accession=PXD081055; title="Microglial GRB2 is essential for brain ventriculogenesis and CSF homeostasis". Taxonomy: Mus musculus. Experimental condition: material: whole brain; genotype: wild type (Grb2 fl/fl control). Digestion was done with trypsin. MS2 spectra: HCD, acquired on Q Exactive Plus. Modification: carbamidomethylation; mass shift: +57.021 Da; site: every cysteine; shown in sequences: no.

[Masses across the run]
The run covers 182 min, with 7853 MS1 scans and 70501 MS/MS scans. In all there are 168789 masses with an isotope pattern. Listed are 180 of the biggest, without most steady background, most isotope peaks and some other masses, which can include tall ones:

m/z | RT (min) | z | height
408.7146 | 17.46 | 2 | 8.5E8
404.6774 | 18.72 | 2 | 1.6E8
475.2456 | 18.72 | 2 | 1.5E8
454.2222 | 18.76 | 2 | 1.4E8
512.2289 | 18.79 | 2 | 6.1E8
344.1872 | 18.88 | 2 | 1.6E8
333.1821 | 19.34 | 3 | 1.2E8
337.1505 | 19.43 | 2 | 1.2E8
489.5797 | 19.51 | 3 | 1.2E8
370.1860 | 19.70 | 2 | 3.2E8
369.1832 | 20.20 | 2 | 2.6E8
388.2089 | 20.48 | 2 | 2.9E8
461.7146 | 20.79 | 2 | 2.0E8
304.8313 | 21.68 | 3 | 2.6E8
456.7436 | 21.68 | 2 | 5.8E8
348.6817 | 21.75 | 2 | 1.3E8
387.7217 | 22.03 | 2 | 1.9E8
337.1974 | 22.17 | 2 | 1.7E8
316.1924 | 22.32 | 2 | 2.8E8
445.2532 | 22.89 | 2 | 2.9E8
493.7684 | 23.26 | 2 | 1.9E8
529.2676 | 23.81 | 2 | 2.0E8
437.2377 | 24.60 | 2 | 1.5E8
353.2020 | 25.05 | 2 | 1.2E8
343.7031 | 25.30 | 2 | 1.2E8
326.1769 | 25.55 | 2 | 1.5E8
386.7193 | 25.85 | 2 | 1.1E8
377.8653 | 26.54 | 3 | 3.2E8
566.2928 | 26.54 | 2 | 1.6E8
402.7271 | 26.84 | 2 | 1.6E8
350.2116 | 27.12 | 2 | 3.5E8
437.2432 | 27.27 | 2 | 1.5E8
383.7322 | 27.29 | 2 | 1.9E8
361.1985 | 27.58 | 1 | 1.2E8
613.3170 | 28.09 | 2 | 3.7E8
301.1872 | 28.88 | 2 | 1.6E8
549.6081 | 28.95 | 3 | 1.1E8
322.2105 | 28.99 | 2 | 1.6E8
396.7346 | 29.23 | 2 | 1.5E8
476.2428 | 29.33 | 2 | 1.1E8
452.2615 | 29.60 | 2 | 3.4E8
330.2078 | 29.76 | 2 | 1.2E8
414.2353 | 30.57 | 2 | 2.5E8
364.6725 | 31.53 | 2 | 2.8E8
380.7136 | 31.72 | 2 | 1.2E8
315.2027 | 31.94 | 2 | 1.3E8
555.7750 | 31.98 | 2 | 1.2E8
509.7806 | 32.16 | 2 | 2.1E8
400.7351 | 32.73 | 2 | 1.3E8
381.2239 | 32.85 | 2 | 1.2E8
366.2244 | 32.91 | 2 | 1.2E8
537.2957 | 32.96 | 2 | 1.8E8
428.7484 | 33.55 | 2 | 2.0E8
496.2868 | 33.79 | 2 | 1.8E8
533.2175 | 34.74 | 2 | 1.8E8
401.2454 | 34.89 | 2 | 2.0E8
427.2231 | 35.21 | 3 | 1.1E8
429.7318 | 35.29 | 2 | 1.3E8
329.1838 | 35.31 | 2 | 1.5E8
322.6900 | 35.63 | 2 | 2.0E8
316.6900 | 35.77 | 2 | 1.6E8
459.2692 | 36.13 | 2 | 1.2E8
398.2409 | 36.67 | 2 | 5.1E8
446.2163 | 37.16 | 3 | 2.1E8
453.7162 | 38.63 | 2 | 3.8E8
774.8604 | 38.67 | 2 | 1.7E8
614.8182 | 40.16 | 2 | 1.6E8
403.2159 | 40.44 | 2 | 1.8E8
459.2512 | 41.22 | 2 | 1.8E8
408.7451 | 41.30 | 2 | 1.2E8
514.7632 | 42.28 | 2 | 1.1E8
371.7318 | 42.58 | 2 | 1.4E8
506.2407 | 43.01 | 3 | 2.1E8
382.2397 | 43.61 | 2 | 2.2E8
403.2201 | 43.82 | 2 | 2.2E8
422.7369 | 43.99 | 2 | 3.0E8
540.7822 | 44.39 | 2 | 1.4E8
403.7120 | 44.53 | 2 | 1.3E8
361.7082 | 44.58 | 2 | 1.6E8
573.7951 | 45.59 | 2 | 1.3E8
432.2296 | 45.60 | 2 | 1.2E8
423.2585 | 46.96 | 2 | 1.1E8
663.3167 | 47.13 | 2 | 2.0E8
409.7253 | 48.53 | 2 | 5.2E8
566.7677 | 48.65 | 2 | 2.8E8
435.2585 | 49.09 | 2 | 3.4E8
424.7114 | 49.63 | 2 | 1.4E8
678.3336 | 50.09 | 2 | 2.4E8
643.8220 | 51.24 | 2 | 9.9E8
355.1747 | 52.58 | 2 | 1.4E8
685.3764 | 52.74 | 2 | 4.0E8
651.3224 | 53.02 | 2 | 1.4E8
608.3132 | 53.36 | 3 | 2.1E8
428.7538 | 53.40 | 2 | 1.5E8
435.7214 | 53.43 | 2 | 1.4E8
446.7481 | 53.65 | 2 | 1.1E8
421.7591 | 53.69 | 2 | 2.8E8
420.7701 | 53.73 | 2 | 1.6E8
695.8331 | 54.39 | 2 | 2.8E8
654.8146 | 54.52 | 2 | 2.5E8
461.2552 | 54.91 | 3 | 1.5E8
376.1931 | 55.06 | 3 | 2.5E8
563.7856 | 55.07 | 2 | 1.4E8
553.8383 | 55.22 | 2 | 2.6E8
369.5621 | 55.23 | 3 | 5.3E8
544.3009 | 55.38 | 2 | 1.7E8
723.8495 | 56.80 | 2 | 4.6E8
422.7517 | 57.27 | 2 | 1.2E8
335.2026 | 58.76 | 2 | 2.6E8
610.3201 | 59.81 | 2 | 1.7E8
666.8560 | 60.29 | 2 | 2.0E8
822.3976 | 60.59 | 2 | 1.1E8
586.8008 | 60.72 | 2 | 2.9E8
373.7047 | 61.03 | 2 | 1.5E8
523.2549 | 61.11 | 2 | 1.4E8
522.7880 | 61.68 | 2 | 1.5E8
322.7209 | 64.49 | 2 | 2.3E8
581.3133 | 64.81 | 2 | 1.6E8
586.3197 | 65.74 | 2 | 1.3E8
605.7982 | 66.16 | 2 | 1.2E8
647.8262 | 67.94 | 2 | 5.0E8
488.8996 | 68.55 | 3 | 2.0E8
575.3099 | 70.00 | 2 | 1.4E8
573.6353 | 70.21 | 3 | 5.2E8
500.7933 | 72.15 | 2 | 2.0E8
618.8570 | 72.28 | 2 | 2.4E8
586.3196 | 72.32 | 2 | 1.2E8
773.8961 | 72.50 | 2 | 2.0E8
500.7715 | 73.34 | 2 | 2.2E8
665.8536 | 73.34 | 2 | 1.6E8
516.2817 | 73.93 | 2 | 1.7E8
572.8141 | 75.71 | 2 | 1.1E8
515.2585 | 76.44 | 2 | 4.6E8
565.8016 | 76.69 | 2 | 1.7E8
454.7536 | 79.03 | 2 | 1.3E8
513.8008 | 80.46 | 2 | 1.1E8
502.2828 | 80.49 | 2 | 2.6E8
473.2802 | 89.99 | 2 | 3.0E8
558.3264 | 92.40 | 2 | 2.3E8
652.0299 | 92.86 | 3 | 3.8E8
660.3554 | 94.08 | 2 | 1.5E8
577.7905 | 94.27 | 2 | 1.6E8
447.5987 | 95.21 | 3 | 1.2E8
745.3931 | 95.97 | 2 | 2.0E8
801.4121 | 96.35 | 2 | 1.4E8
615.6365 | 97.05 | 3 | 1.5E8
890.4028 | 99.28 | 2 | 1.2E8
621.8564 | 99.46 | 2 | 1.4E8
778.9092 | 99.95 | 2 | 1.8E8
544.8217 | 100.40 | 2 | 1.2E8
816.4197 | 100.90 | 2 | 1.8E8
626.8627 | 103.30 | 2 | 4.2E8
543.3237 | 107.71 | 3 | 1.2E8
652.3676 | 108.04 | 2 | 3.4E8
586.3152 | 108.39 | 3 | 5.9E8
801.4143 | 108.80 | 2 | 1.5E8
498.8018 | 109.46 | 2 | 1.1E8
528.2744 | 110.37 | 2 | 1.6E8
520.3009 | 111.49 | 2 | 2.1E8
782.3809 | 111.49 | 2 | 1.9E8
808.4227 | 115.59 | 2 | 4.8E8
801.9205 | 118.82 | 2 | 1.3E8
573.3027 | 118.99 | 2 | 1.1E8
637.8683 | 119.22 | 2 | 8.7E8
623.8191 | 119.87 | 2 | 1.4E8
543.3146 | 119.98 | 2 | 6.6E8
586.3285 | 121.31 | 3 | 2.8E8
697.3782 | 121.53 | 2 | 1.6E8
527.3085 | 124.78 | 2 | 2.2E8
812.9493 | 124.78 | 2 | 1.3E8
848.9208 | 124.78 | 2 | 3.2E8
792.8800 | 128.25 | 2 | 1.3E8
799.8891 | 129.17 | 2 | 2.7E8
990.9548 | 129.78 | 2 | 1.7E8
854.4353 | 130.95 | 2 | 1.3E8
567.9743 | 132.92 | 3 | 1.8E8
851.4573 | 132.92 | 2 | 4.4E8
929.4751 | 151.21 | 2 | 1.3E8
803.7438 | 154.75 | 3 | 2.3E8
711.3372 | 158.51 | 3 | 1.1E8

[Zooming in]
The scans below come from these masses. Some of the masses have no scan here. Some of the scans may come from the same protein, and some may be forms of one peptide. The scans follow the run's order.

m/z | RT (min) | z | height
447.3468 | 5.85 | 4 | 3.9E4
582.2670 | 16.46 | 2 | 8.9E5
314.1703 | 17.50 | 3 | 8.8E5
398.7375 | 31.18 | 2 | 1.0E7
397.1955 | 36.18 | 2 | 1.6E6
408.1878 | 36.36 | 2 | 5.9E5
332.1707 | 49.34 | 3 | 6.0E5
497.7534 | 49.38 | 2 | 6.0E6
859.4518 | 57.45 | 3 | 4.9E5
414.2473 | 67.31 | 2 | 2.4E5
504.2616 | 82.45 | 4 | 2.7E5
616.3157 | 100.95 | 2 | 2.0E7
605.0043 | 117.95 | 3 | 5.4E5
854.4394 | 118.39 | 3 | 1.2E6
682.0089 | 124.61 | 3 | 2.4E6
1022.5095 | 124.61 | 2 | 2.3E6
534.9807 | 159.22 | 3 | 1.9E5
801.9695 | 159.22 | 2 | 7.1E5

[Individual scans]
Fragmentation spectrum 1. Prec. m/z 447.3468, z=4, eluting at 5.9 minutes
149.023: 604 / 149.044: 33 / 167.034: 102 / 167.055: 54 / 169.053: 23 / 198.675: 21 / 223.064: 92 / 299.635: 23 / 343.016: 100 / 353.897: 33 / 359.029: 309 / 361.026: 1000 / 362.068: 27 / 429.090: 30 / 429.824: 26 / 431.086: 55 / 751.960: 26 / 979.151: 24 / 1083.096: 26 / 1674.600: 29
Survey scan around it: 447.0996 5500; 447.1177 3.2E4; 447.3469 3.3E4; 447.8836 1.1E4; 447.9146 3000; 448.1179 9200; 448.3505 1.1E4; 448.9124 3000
Fragment annotation: no assignments
First choice: unknown

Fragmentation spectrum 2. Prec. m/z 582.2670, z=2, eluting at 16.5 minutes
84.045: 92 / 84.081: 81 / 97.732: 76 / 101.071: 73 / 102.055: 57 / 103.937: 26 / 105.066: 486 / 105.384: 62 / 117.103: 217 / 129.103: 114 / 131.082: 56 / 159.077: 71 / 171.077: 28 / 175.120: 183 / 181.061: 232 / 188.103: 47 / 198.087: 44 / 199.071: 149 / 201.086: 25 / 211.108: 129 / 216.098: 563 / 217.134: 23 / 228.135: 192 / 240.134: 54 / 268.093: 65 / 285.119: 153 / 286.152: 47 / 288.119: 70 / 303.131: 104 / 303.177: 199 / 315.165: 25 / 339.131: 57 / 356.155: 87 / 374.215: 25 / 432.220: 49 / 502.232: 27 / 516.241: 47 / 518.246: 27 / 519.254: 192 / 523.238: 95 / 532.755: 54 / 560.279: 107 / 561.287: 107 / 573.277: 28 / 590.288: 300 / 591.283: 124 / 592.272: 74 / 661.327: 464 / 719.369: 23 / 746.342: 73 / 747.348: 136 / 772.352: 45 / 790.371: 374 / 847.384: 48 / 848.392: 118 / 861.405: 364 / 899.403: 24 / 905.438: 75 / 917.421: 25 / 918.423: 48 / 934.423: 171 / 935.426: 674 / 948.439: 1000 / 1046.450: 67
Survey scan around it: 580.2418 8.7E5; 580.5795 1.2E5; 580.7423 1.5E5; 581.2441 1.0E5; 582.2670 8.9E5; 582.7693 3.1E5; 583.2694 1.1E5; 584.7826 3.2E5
Fragment annotation: 175.120 = y1 +R, 303.177 = y2 +Q, 432.220 = y3 +E, 519.254 = y4 +S, 590.288 = y5 +A, 661.327 = y6 +A, 790.371 = y7 +E, 861.405 = y8 +A, 948.439 = y9 +S, 216.098 = b2 +SQ, 303.131 = b3 +S, 286.152 = y2-NH3, 502.232 = y4-NH3, 772.352 = y7-H2O, 198.087 = b2-H2O, 199.071 = b2-NH3, 285.119 = b3-H2O, 356.155 = b4-H2O, 188.103 = a2, 131.082 = int SA-CO, 159.077 = int SA, 201.086 = int AE, 288.119 = int SAE, 84.045 = immonium E-H2O, 101.071 = immonium Q, 102.055 = immonium E
First choice: SQSAEAASEQR
Confidence: high, 99%

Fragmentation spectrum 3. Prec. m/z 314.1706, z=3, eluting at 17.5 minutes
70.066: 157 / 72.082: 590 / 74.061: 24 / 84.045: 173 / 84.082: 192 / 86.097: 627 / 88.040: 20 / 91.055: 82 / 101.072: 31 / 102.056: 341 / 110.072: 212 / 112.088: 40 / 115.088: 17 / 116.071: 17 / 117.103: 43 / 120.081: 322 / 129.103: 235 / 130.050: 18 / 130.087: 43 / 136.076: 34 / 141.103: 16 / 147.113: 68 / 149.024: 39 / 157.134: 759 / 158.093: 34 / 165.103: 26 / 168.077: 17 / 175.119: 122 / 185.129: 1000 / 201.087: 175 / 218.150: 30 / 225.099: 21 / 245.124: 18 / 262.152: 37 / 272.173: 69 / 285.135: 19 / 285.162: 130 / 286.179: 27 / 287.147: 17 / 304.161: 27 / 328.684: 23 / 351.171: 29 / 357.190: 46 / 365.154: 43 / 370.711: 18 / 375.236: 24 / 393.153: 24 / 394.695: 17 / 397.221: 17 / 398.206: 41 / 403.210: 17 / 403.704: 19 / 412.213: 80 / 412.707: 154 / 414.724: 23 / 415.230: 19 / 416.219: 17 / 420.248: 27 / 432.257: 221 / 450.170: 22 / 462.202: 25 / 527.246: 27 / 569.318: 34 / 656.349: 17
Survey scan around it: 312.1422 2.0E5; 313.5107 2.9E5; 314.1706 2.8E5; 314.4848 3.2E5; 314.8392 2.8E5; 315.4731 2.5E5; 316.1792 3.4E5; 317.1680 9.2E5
Fragment annotation: 175.119 = y1 +R, 262.152 = y2 +S, 375.236 = y3 +L, 432.257 = y4 +G, 569.318 = y5 +H, 285.162 = y5^2, 656.349 = y6 +S, 357.190 = y7^2 +G, 158.093 = y1-NH3, 245.124 = y2-NH3, 415.230 = y4-NH3, 412.213 = y8-H2O^2, 412.707 = y8-NH3^2, 72.082 = immonium V, 84.045 = immonium Q-NH3, 86.097 = immonium L/I, 101.072 = immonium Q, 110.072 = immonium H, 112.088 = immonium R-NH3
First choice: VQGSHGLSR
Confidence: high, 99%

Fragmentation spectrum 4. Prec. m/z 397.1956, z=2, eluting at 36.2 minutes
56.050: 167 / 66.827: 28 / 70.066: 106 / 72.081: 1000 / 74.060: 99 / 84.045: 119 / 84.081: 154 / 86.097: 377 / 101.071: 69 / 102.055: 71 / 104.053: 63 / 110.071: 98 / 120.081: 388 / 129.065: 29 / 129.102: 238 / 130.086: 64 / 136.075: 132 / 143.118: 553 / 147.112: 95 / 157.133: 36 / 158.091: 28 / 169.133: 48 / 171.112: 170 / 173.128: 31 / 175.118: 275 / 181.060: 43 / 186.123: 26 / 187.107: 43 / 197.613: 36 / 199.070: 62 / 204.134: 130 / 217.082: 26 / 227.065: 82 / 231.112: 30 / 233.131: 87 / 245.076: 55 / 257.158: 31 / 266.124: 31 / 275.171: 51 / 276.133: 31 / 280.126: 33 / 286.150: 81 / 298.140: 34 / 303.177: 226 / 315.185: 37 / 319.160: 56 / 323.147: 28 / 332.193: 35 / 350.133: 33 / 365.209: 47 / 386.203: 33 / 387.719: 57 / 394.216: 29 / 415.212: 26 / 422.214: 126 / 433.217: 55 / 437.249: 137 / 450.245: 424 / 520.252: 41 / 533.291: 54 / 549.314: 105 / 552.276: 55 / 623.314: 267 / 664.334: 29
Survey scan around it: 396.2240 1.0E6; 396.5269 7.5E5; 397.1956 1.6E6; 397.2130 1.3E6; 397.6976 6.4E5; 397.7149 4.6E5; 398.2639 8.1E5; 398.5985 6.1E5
Fragment annotation: 147.112 = y1 +K, 204.134 = y2 +G, 275.171 = y3 +A, 422.214 = y4 +M(+15.99), 129.102 = y1-H2O, 130.086 = y1-NH3, 186.123 = y2-H2O, 187.107 = y2-NH3, 257.158 = y3-H2O, 84.045 = immonium E-H2O, 84.081 = immonium K-NH3, 102.055 = immonium E, 104.053 = immonium M
First choice: KENM(+15.99)AGK
Confidence: low, 60%

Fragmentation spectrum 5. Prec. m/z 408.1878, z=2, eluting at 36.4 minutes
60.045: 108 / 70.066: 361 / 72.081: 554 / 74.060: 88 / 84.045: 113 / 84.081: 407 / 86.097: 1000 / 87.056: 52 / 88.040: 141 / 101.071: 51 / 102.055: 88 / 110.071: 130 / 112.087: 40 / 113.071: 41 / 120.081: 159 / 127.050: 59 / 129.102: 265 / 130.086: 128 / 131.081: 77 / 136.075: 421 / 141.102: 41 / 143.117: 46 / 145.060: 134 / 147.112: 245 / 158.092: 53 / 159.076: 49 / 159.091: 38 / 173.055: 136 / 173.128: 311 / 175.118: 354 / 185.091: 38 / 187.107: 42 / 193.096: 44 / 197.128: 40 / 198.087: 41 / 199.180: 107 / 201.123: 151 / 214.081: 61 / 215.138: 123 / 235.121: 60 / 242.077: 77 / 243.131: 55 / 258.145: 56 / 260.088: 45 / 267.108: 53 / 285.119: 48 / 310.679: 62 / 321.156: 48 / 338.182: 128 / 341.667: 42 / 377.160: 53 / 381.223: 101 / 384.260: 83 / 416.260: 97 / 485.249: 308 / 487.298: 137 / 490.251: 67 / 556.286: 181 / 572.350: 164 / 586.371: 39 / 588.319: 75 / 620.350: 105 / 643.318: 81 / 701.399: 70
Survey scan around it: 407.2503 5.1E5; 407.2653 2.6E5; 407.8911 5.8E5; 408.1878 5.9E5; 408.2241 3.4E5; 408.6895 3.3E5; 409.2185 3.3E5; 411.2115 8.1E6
Fragment annotation: 175.118 = y1 +R, 338.182 = y2 +Y, 485.249 = y3 +F, 556.286 = y4 +A, 643.318 = y5 +S, 173.055 = b2 +DG, 260.088 = b3 +S, 158.092 = y1-NH3, 321.156 = y2-NH3, 341.667 = y6-H2O^2, 242.077 = b3-H2O, 88.040 = a1, 145.060 = a2, 60.045 = immonium S, 112.087 = immonium R-NH3, 120.081 = immonium F, 136.075 = immonium Y
First choice: DGSAFYR
Confidence: high, 99%

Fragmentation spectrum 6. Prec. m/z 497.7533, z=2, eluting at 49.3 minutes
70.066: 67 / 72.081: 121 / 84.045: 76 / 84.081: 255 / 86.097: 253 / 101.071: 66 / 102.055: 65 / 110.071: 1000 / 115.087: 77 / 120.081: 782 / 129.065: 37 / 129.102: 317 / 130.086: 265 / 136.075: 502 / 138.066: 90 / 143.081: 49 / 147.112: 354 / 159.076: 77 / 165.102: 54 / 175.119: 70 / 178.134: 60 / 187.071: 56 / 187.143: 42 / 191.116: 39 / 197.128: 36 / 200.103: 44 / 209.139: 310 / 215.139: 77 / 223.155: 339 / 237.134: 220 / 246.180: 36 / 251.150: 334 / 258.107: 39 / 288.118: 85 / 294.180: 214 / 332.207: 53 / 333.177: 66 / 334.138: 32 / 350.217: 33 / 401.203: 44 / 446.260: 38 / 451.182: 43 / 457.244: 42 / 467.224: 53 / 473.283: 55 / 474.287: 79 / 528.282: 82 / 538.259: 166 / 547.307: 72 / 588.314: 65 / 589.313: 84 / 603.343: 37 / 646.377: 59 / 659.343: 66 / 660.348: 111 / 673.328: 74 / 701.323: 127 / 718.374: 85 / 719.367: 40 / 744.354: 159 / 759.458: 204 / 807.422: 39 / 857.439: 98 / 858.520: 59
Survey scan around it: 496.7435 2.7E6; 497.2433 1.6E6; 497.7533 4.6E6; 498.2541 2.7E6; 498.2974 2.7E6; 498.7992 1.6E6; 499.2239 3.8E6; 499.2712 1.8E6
Fragment annotation: 147.112 = y1 +K, 294.180 = y2 +F, 457.244 = y3 +Y, 528.282 = y4 +A, 744.354 = y6 +TD, 857.439 = y7 +L, 251.150 = b2 +HL, 467.224 = b4 +TD, 538.259 = b5 +A, 701.323 = b6 +Y, 129.102 = y1-H2O, 130.086 = y1-NH3, 223.155 = a2, 673.328 = a6, 159.076 = int DA-CO, 187.071 = int DA, 187.143 = int LT-CO, 197.128 = int LT-H2O, 215.139 = int LT, 288.118 = int TDA, 401.203 = int LTDA, 451.182 = int TDAY, 84.081 = immonium K-NH3, 86.097 = immonium L/I, 110.071 = immonium H, 120.081 = immonium F, 136.075 = immonium Y
First choice: HLTDAYFK
Confidence: high, 99%

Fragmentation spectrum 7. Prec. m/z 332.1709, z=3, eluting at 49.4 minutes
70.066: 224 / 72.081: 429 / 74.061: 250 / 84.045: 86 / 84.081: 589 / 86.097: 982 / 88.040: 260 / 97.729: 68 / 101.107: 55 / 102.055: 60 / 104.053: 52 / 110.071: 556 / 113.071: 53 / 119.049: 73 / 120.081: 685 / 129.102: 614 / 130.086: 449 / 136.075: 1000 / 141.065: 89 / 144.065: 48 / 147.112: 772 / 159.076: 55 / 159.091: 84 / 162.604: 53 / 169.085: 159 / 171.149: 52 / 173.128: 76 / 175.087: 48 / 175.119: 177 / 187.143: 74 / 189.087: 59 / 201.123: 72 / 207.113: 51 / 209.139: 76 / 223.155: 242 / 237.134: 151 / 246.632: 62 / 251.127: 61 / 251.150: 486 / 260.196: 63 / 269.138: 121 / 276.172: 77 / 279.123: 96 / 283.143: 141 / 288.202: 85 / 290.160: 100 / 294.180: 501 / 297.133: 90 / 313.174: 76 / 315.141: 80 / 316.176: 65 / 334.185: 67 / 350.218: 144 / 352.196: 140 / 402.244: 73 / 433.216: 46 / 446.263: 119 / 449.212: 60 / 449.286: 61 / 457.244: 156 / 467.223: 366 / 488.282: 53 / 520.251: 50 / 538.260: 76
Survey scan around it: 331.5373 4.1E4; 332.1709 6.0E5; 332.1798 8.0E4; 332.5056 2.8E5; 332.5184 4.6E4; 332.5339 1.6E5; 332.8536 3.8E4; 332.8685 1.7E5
The same neutral mass as scan 6, in a different charge state and at about the same time. The peaks in common include scan 6's b2, b4, b5, y1, y2 and y3.
Fragment annotation: 147.112 = y1 +K, 74.061 = y1^2, 294.180 = y2 +F, 457.244 = y3 +Y, 251.150 = b2 +HL, 352.196 = b3 +T, 467.223 = b4 +D, 538.260 = b5 +A, 129.102 = y1-H2O, 130.086 = y1-NH3, 276.172 = y2-H2O, 334.185 = b3-H2O, 449.212 = b4-H2O, 520.251 = b5-H2O, 223.155 = a2, 84.081 = immonium K-NH3, 86.097 = immonium L/I, 88.040 = immonium D, 101.107 = immonium K, 110.071 = immonium H, 120.081 = immonium F, 136.075 = immonium Y
First choice: HLTDAYFK
Confidence: high, 99%

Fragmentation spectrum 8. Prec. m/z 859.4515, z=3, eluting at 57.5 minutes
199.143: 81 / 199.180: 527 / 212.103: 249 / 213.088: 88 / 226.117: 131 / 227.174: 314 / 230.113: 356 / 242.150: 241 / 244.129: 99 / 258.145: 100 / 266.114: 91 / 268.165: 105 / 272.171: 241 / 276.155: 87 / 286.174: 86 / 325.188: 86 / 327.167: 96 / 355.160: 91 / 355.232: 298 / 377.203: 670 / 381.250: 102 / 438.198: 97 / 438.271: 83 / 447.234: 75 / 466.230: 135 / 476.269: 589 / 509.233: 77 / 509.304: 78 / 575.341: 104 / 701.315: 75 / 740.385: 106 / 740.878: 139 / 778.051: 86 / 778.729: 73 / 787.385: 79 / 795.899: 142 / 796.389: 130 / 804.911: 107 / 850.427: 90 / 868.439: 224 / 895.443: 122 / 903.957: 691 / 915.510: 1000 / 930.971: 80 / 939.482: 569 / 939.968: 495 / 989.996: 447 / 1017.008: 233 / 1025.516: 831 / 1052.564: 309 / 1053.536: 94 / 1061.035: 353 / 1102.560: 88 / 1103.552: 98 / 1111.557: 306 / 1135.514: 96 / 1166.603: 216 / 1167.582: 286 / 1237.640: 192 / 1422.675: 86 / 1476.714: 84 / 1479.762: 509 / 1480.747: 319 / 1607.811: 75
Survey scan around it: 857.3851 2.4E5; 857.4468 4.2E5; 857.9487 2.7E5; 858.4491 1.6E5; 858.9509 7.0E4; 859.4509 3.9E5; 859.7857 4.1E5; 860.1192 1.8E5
Fragment annotation: 276.155 = y2 +EK, 377.203 = y3 +T, 476.269 = y4 +V, 575.341 = y5 +V, 915.510 = y9, 1052.564 = y10 +H, 1166.603 = y11 +N, 1237.640 = y12 +A, 1479.762 = y15 +GGQ, 740.385 = y15^2, 1607.811 = y16 +Q, 868.439 = y17^2 +Q, 903.957 = y18^2 +A, 939.482 = y19^2 +A, 989.996 = y20^2 +T, 1025.516 = y21^2 +A, 1061.035 = y22^2 +A, 1111.557 = y23^2 +T, 227.174 = b2 +LL, 355.232 = b3 +Q, 258.145 = y2-H2O, 795.899 = y16-NH3^2, 895.443 = y18-NH3^2, 930.971 = y19-NH3^2, 1017.008 = y21-NH3^2, 1102.560 = y23-H2O^2, 438.271 = b4-H2O, 509.304 = b5-H2O, 199.180 = a2, 199.143 = int VV, 212.103 = int QT-H2O, 226.117 = int TAA-H2O, 230.113 = int QT, 242.150 = int LQ, 244.129 = int TAA
First choice: LLQTAATAAQQGGQANHPTAAVVTEK
Confidence: high, 99%

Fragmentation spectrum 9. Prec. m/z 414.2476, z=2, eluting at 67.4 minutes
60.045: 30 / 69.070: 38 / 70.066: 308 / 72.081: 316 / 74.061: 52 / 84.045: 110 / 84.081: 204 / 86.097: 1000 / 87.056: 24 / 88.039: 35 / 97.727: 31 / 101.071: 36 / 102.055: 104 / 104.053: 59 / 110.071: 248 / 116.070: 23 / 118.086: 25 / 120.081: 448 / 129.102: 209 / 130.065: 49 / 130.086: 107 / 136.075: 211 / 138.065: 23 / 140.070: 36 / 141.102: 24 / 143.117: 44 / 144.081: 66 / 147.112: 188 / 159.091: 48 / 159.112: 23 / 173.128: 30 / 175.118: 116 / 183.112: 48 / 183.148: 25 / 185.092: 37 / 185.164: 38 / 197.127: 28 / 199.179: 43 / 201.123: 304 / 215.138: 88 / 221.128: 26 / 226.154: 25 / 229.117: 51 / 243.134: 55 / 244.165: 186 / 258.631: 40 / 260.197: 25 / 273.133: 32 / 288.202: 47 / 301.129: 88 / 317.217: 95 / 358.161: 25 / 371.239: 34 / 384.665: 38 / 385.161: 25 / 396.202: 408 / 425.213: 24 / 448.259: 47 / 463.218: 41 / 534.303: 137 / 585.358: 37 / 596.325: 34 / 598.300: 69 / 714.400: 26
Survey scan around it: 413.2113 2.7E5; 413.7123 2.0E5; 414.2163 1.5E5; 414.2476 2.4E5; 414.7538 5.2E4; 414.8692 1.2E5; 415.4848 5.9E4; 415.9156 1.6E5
Fragment annotation: 147.112 = y1 +K, 244.165 = y2 +P, 585.358 = y5 +DLI, 243.134 = b2 +EI, 358.161 = b3 +D, 129.102 = y1-H2O, 130.086 = y1-NH3, 226.154 = y2-H2O, 102.055 = a1, 215.138 = a2, 70.066 = immonium P, 84.045 = immonium E-H2O, 84.081 = immonium K-NH3, 86.097 = immonium L/I, 88.039 = immonium D
First choice: EIDLIPK
Confidence: medium, 75%
Competing matches: IEVEIPK [very low, 5%]
The evidence is split between these peptides.

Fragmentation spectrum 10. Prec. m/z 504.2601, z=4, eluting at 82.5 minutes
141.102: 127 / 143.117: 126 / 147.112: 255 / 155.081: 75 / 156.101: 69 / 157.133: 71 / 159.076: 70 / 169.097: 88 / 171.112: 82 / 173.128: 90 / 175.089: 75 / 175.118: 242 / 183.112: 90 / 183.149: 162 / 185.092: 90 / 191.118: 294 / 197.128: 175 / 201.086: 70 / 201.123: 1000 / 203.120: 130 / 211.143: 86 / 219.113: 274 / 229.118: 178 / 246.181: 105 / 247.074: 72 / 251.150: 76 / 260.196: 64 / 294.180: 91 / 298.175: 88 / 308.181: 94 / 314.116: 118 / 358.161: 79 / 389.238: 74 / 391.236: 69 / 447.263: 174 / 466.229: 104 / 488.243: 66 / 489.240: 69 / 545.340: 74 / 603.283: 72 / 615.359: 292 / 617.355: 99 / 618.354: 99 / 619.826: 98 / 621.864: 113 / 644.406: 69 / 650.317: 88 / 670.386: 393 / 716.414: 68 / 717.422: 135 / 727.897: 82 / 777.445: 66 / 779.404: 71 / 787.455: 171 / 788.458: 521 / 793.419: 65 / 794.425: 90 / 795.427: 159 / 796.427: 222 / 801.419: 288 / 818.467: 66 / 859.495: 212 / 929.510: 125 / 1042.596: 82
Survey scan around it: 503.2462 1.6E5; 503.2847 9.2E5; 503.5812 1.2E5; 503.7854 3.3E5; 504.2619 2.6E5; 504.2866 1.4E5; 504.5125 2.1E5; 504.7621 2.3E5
Fragment annotation: 175.118 = y1 +R, 447.263 = y4 +SGK, 615.359 = y6 +PA, 308.181 = y6^2, 801.419 = y8 +GE, 929.510 = y9 +K, 1042.596 = y10 +L, 621.864 = y12^2 +SI, 670.386 = y13^2 +P, 727.897 = y14^2 +D, 793.419 = y15^2 +M, 229.118 = b2 +DI, 358.161 = b3 +E, 201.123 = a2, 298.175 = int PSI
First choice: DIEAMDPSILKGEPASGKR
Confidence: high, 99%

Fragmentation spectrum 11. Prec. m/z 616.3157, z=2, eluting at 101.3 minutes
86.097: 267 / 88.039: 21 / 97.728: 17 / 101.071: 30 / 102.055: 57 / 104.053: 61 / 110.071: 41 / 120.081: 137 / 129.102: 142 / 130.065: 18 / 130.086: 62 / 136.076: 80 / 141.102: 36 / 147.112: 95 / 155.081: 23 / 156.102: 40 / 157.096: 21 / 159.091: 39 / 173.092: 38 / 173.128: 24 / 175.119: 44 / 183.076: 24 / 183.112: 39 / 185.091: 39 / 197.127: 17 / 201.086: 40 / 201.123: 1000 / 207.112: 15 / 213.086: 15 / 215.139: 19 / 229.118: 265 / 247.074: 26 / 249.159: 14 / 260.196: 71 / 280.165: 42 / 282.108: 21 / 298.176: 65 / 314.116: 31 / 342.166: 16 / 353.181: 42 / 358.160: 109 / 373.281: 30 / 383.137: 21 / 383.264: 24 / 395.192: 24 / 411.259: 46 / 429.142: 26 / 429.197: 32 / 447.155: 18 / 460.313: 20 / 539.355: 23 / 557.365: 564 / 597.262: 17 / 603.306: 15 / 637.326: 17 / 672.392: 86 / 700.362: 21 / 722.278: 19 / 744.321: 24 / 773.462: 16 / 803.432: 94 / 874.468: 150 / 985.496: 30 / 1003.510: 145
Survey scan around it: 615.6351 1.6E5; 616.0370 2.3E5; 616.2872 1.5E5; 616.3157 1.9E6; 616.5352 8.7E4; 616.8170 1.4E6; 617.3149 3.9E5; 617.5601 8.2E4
Relative to scan 10, the neutral mass is about 782.39 Da lighter. Recurring here: that scan's b2 and b3. Moved by the same mass: scan 10's y9 to 147.112 (y1 here), y10 to 260.196 (y2 here).
Fragment annotation: 147.112 = y1 +K, 260.196 = y2 +L, 373.281 = y3 +I, 460.313 = y4 +S, 557.365 = y5 +P, 672.392 = y6 +D, 803.432 = y7 +M, 874.468 = y8 +A, 1003.510 = y9 +E, 229.118 = b2 +DI, 358.160 = b3 +E, 429.197 = b4 +A, 129.102 = y1-H2O, 130.086 = y1-NH3, 539.355 = y5-H2O, 985.496 = y9-H2O, 88.039 = a1, 201.123 = a2, 157.096 = int PS-CO, 173.092 = int EA-CO, 183.076 = int EA-H2O, 185.091 = int PS, 201.086 = int EA, 213.086 = int DP, 247.074 = int MD, 280.165 = int PSI-H2O, 298.176 = int PSI, 411.259 = int PSIL, 447.155 = int EAMD, 86.097 = immonium L/I, 102.055 = immonium E, 104.053 = immonium M
First choice: DIEAMDPSILK
Confidence: high, 99%

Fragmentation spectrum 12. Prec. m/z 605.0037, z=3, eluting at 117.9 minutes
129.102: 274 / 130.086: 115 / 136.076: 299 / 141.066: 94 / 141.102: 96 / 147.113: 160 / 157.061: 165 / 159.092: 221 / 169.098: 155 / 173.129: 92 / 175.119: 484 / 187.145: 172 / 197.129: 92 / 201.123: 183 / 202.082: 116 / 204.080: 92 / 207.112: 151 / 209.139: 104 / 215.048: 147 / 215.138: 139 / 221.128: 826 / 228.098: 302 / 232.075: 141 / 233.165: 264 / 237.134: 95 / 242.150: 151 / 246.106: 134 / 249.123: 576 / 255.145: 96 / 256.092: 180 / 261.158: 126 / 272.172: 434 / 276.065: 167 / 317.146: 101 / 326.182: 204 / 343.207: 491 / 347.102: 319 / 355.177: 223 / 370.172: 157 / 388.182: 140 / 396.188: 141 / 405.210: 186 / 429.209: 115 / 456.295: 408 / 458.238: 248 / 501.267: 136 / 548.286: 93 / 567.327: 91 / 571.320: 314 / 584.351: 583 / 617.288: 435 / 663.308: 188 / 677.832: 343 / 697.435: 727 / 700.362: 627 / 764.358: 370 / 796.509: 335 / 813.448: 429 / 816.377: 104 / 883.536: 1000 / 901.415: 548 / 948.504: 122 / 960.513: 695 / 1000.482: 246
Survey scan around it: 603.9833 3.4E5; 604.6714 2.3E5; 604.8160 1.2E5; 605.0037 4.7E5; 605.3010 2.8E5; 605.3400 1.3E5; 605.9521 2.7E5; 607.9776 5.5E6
Fragment annotation: 175.119 = y1 +R, 343.207 = y3 +PA, 456.295 = y4 +L, 584.351 = y5 +Q, 697.435 = y6 +L, 796.509 = y7 +V, 883.536 = y8 +S, 246.106 = b3 +SSA, 317.146 = b4 +A, 388.182 = b5 +A, 501.267 = b6 +L, 816.377 = b9 +SNN, 326.182 = y3-NH3, 567.327 = y5-NH3, 157.061 = b2-H2O, 228.098 = b3-H2O, 370.172 = b5-H2O, 429.209 = int LSNN
First choice: SSAAALSNNLSVLQLPAR as its M+1 isotope
Confidence: fairly high, 95%

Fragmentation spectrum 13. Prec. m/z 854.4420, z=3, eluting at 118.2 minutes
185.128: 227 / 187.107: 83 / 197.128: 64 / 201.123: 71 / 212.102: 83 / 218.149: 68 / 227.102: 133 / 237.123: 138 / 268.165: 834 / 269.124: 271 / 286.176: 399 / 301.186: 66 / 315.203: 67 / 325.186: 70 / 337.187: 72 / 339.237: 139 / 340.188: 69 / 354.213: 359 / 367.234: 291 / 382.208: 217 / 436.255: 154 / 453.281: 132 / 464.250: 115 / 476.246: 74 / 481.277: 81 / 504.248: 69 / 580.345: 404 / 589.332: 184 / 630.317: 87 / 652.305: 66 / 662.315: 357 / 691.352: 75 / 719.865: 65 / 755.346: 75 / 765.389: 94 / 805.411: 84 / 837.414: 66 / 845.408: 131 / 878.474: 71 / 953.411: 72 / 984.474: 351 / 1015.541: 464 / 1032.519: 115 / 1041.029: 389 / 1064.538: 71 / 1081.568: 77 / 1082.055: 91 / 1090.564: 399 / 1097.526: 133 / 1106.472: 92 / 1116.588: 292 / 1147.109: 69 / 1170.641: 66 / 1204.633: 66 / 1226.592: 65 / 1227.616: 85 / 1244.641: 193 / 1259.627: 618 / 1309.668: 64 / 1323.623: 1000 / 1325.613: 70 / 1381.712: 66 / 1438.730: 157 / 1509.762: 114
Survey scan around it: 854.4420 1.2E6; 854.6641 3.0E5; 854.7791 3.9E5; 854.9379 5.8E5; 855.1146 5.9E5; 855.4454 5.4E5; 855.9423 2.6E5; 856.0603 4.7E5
Fragment annotation: 476.246 = y4, 589.332 = y5 +I, 805.411 = y7 +TD, 1015.541 = y9 +PI, 1116.588 = y10 +T, 1244.641 = y11 +Q, 1381.712 = y12 +H, 691.352 = y12^2, 1438.730 = y13 +G, 719.865 = y13^2, 1509.762 = y14 +A, 1041.029 = y19^2, 1090.564 = y20^2 +V, 1147.109 = y21^2 +I, 269.124 = b3 +GPN, 382.208 = b4 +I, 481.277 = b5 +V, 1227.616 = y11-NH3, 1032.519 = y19-NH3^2, 1081.568 = y20-H2O^2, 1082.055 = y20-NH3^2, 464.250 = b5-NH3, 765.389 = b15-NH3^2, 354.213 = a4, 453.281 = a5, 268.165 = int IAT-H2O, 286.176 = int IAT, 325.186 = int PNI
First choice: GPNIVLSEELAGHQTPITDIATER
Confidence: high, 99%

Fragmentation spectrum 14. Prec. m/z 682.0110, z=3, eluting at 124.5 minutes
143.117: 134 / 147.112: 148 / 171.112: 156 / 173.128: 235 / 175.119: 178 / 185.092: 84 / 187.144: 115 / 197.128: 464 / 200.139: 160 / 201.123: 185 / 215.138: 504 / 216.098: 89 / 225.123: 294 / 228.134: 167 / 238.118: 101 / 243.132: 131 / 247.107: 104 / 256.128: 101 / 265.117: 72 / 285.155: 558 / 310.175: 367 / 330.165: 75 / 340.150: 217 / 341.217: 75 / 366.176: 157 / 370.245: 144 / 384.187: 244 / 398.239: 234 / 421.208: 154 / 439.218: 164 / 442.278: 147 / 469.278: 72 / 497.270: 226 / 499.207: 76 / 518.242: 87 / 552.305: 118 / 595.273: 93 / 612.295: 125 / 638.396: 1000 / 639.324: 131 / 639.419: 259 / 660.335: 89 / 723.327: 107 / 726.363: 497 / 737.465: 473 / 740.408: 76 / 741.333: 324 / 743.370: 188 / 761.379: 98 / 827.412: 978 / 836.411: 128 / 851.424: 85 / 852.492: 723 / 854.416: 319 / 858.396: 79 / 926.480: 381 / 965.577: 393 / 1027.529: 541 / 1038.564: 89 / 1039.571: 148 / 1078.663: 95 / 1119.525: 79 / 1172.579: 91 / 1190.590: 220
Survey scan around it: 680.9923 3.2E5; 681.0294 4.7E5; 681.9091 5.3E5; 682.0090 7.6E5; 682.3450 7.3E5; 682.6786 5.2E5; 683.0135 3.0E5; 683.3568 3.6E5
Fragment annotation: 147.112 = y1 +K, 310.175 = y2 +Y, 439.218 = y3 +E, 552.305 = y4 +L, 726.363 = y6 +SS, 827.412 = y7 +T, 926.480 = y8 +V, 1027.529 = y9 +T, 1190.590 = y10 +Y, 243.132 = b2 +EI, 741.333 = b7, 854.416 = b8 +L, 421.208 = y3-H2O, 1172.579 = y10-H2O, 225.123 = b2-H2O, 340.150 = b3-H2O, 595.273 = b6-H2O, 723.327 = b7-H2O, 836.411 = b8-H2O, 215.138 = a2, 330.165 = a3, 173.128 = int TV-CO, 201.123 = int TV, 238.118 = int PGT-H2O, 247.107 = int YT-H2O, 256.128 = int PGT, 265.117 = int YT, 384.187 = int PGTQ, 497.270 = int PGTQL, 660.335 = int PGTQLY
First choice: EIDPGTQLYTVTSSLEYK
Confidence: high, 99%

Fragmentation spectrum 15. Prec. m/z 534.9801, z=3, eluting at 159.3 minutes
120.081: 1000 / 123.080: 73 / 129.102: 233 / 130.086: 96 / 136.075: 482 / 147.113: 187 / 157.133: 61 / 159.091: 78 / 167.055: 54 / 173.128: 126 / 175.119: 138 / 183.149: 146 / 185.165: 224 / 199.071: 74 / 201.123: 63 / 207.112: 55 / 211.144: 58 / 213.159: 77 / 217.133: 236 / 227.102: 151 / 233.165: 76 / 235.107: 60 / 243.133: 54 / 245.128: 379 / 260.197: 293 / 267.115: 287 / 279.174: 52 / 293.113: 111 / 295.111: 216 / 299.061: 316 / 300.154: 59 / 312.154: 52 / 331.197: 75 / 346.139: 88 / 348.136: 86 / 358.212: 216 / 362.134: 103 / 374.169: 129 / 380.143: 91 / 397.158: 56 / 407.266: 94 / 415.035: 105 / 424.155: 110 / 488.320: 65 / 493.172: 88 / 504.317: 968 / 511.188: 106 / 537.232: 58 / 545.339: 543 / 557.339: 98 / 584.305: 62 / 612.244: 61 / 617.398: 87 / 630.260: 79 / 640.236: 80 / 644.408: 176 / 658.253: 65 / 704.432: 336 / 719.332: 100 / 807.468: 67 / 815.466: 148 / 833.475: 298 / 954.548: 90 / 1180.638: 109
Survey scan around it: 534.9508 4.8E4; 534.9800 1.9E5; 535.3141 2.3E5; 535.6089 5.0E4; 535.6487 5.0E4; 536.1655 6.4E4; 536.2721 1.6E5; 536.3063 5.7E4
Fragment annotation: 175.119 = y1 +R, 488.320 = y4 +SIL, 545.339 = y5 +G, 644.408 = y6 +V, 807.468 = y7 +Y, 954.548 = y8 +F, 1180.638 = y10 +PE, 213.159 = b2 +VL, 185.165 = a2, 374.169 = int PEF, 537.232 = int PEFY, 584.305 = int PIPEF, 120.081 = immonium F, 136.075 = immonium Y
First choice: VLPIPEFYVGSILR
Confidence: high, 99%
Probable co-eluting peptide: MYESFIESLPFLK, charge 3, m/z 535.27; its peaks: 147.113 = y1, 260.197 = y2, 295.111 = b2, 407.266 = y3, 424.155 = b3, 504.317 = y4, 511.188 = b4, 617.398 = y5, 658.253 = b5, 704.432 = y6, 833.475 = y7

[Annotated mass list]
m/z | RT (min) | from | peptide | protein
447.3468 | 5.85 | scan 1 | unassigned | -
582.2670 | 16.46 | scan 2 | SQSAEAASEQR | Washc2
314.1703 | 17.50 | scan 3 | VQGSHGLSR | Tecpr1
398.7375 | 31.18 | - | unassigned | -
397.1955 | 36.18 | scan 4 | KENM(+15.99)AGK (uncertain) | Stat3, if the peptide is right
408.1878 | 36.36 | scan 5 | DGSAFYR | Tecpr1
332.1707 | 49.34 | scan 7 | HLTDAYFK | Rpl6
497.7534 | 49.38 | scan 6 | HLTDAYFK | Rpl6
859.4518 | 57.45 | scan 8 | LLQTAATAAQQGGQANHPTAAVVTEK | Stat3
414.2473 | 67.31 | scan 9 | EIDLIPK (uncertain) | Washc2, if the peptide is right
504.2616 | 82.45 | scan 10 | DIEAMDPSILKGEPASGKR | Nsf
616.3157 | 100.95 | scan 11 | DIEAMDPSILK | Nsf
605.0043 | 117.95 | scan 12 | SSAAALSNNLSVLQLPAR as its M+1 isotope | Wdr54
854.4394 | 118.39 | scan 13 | GPNIVLSEELAGHQTPITDIATER | Wdr54
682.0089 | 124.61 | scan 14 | EIDPGTQLYTVTSSLEYK | Alcam
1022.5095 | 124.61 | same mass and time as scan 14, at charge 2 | EIDPGTQLYTVTSSLEYK | Alcam
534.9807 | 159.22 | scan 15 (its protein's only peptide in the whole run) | VLPIPEFYVGSILR | Mrpl19 (rests on one peptide)
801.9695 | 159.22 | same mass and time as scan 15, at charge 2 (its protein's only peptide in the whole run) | VLPIPEFYVGSILR | Mrpl19 (rests on one peptide)

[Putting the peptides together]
- Scans 3 and 5: 2 peptides of Tectonin beta-propeller repeat-containing protein 1 (Tecpr1, Q80VP0). These scans cover residues 1011-1017 and 1101-1109 of its 1166 residues.
- Scans 10 and 11: 2 peptides of Vesicle-fusing ATPase (Nsf, P46460). These scans cover residues 151-169 of its 744 residues.
- Scans 12 and 13: 2 peptides of WD repeat-containing protein 54 (Wdr54, Q9R0D8). These scans cover residues 12-29 and 151-174 of its 334 residues.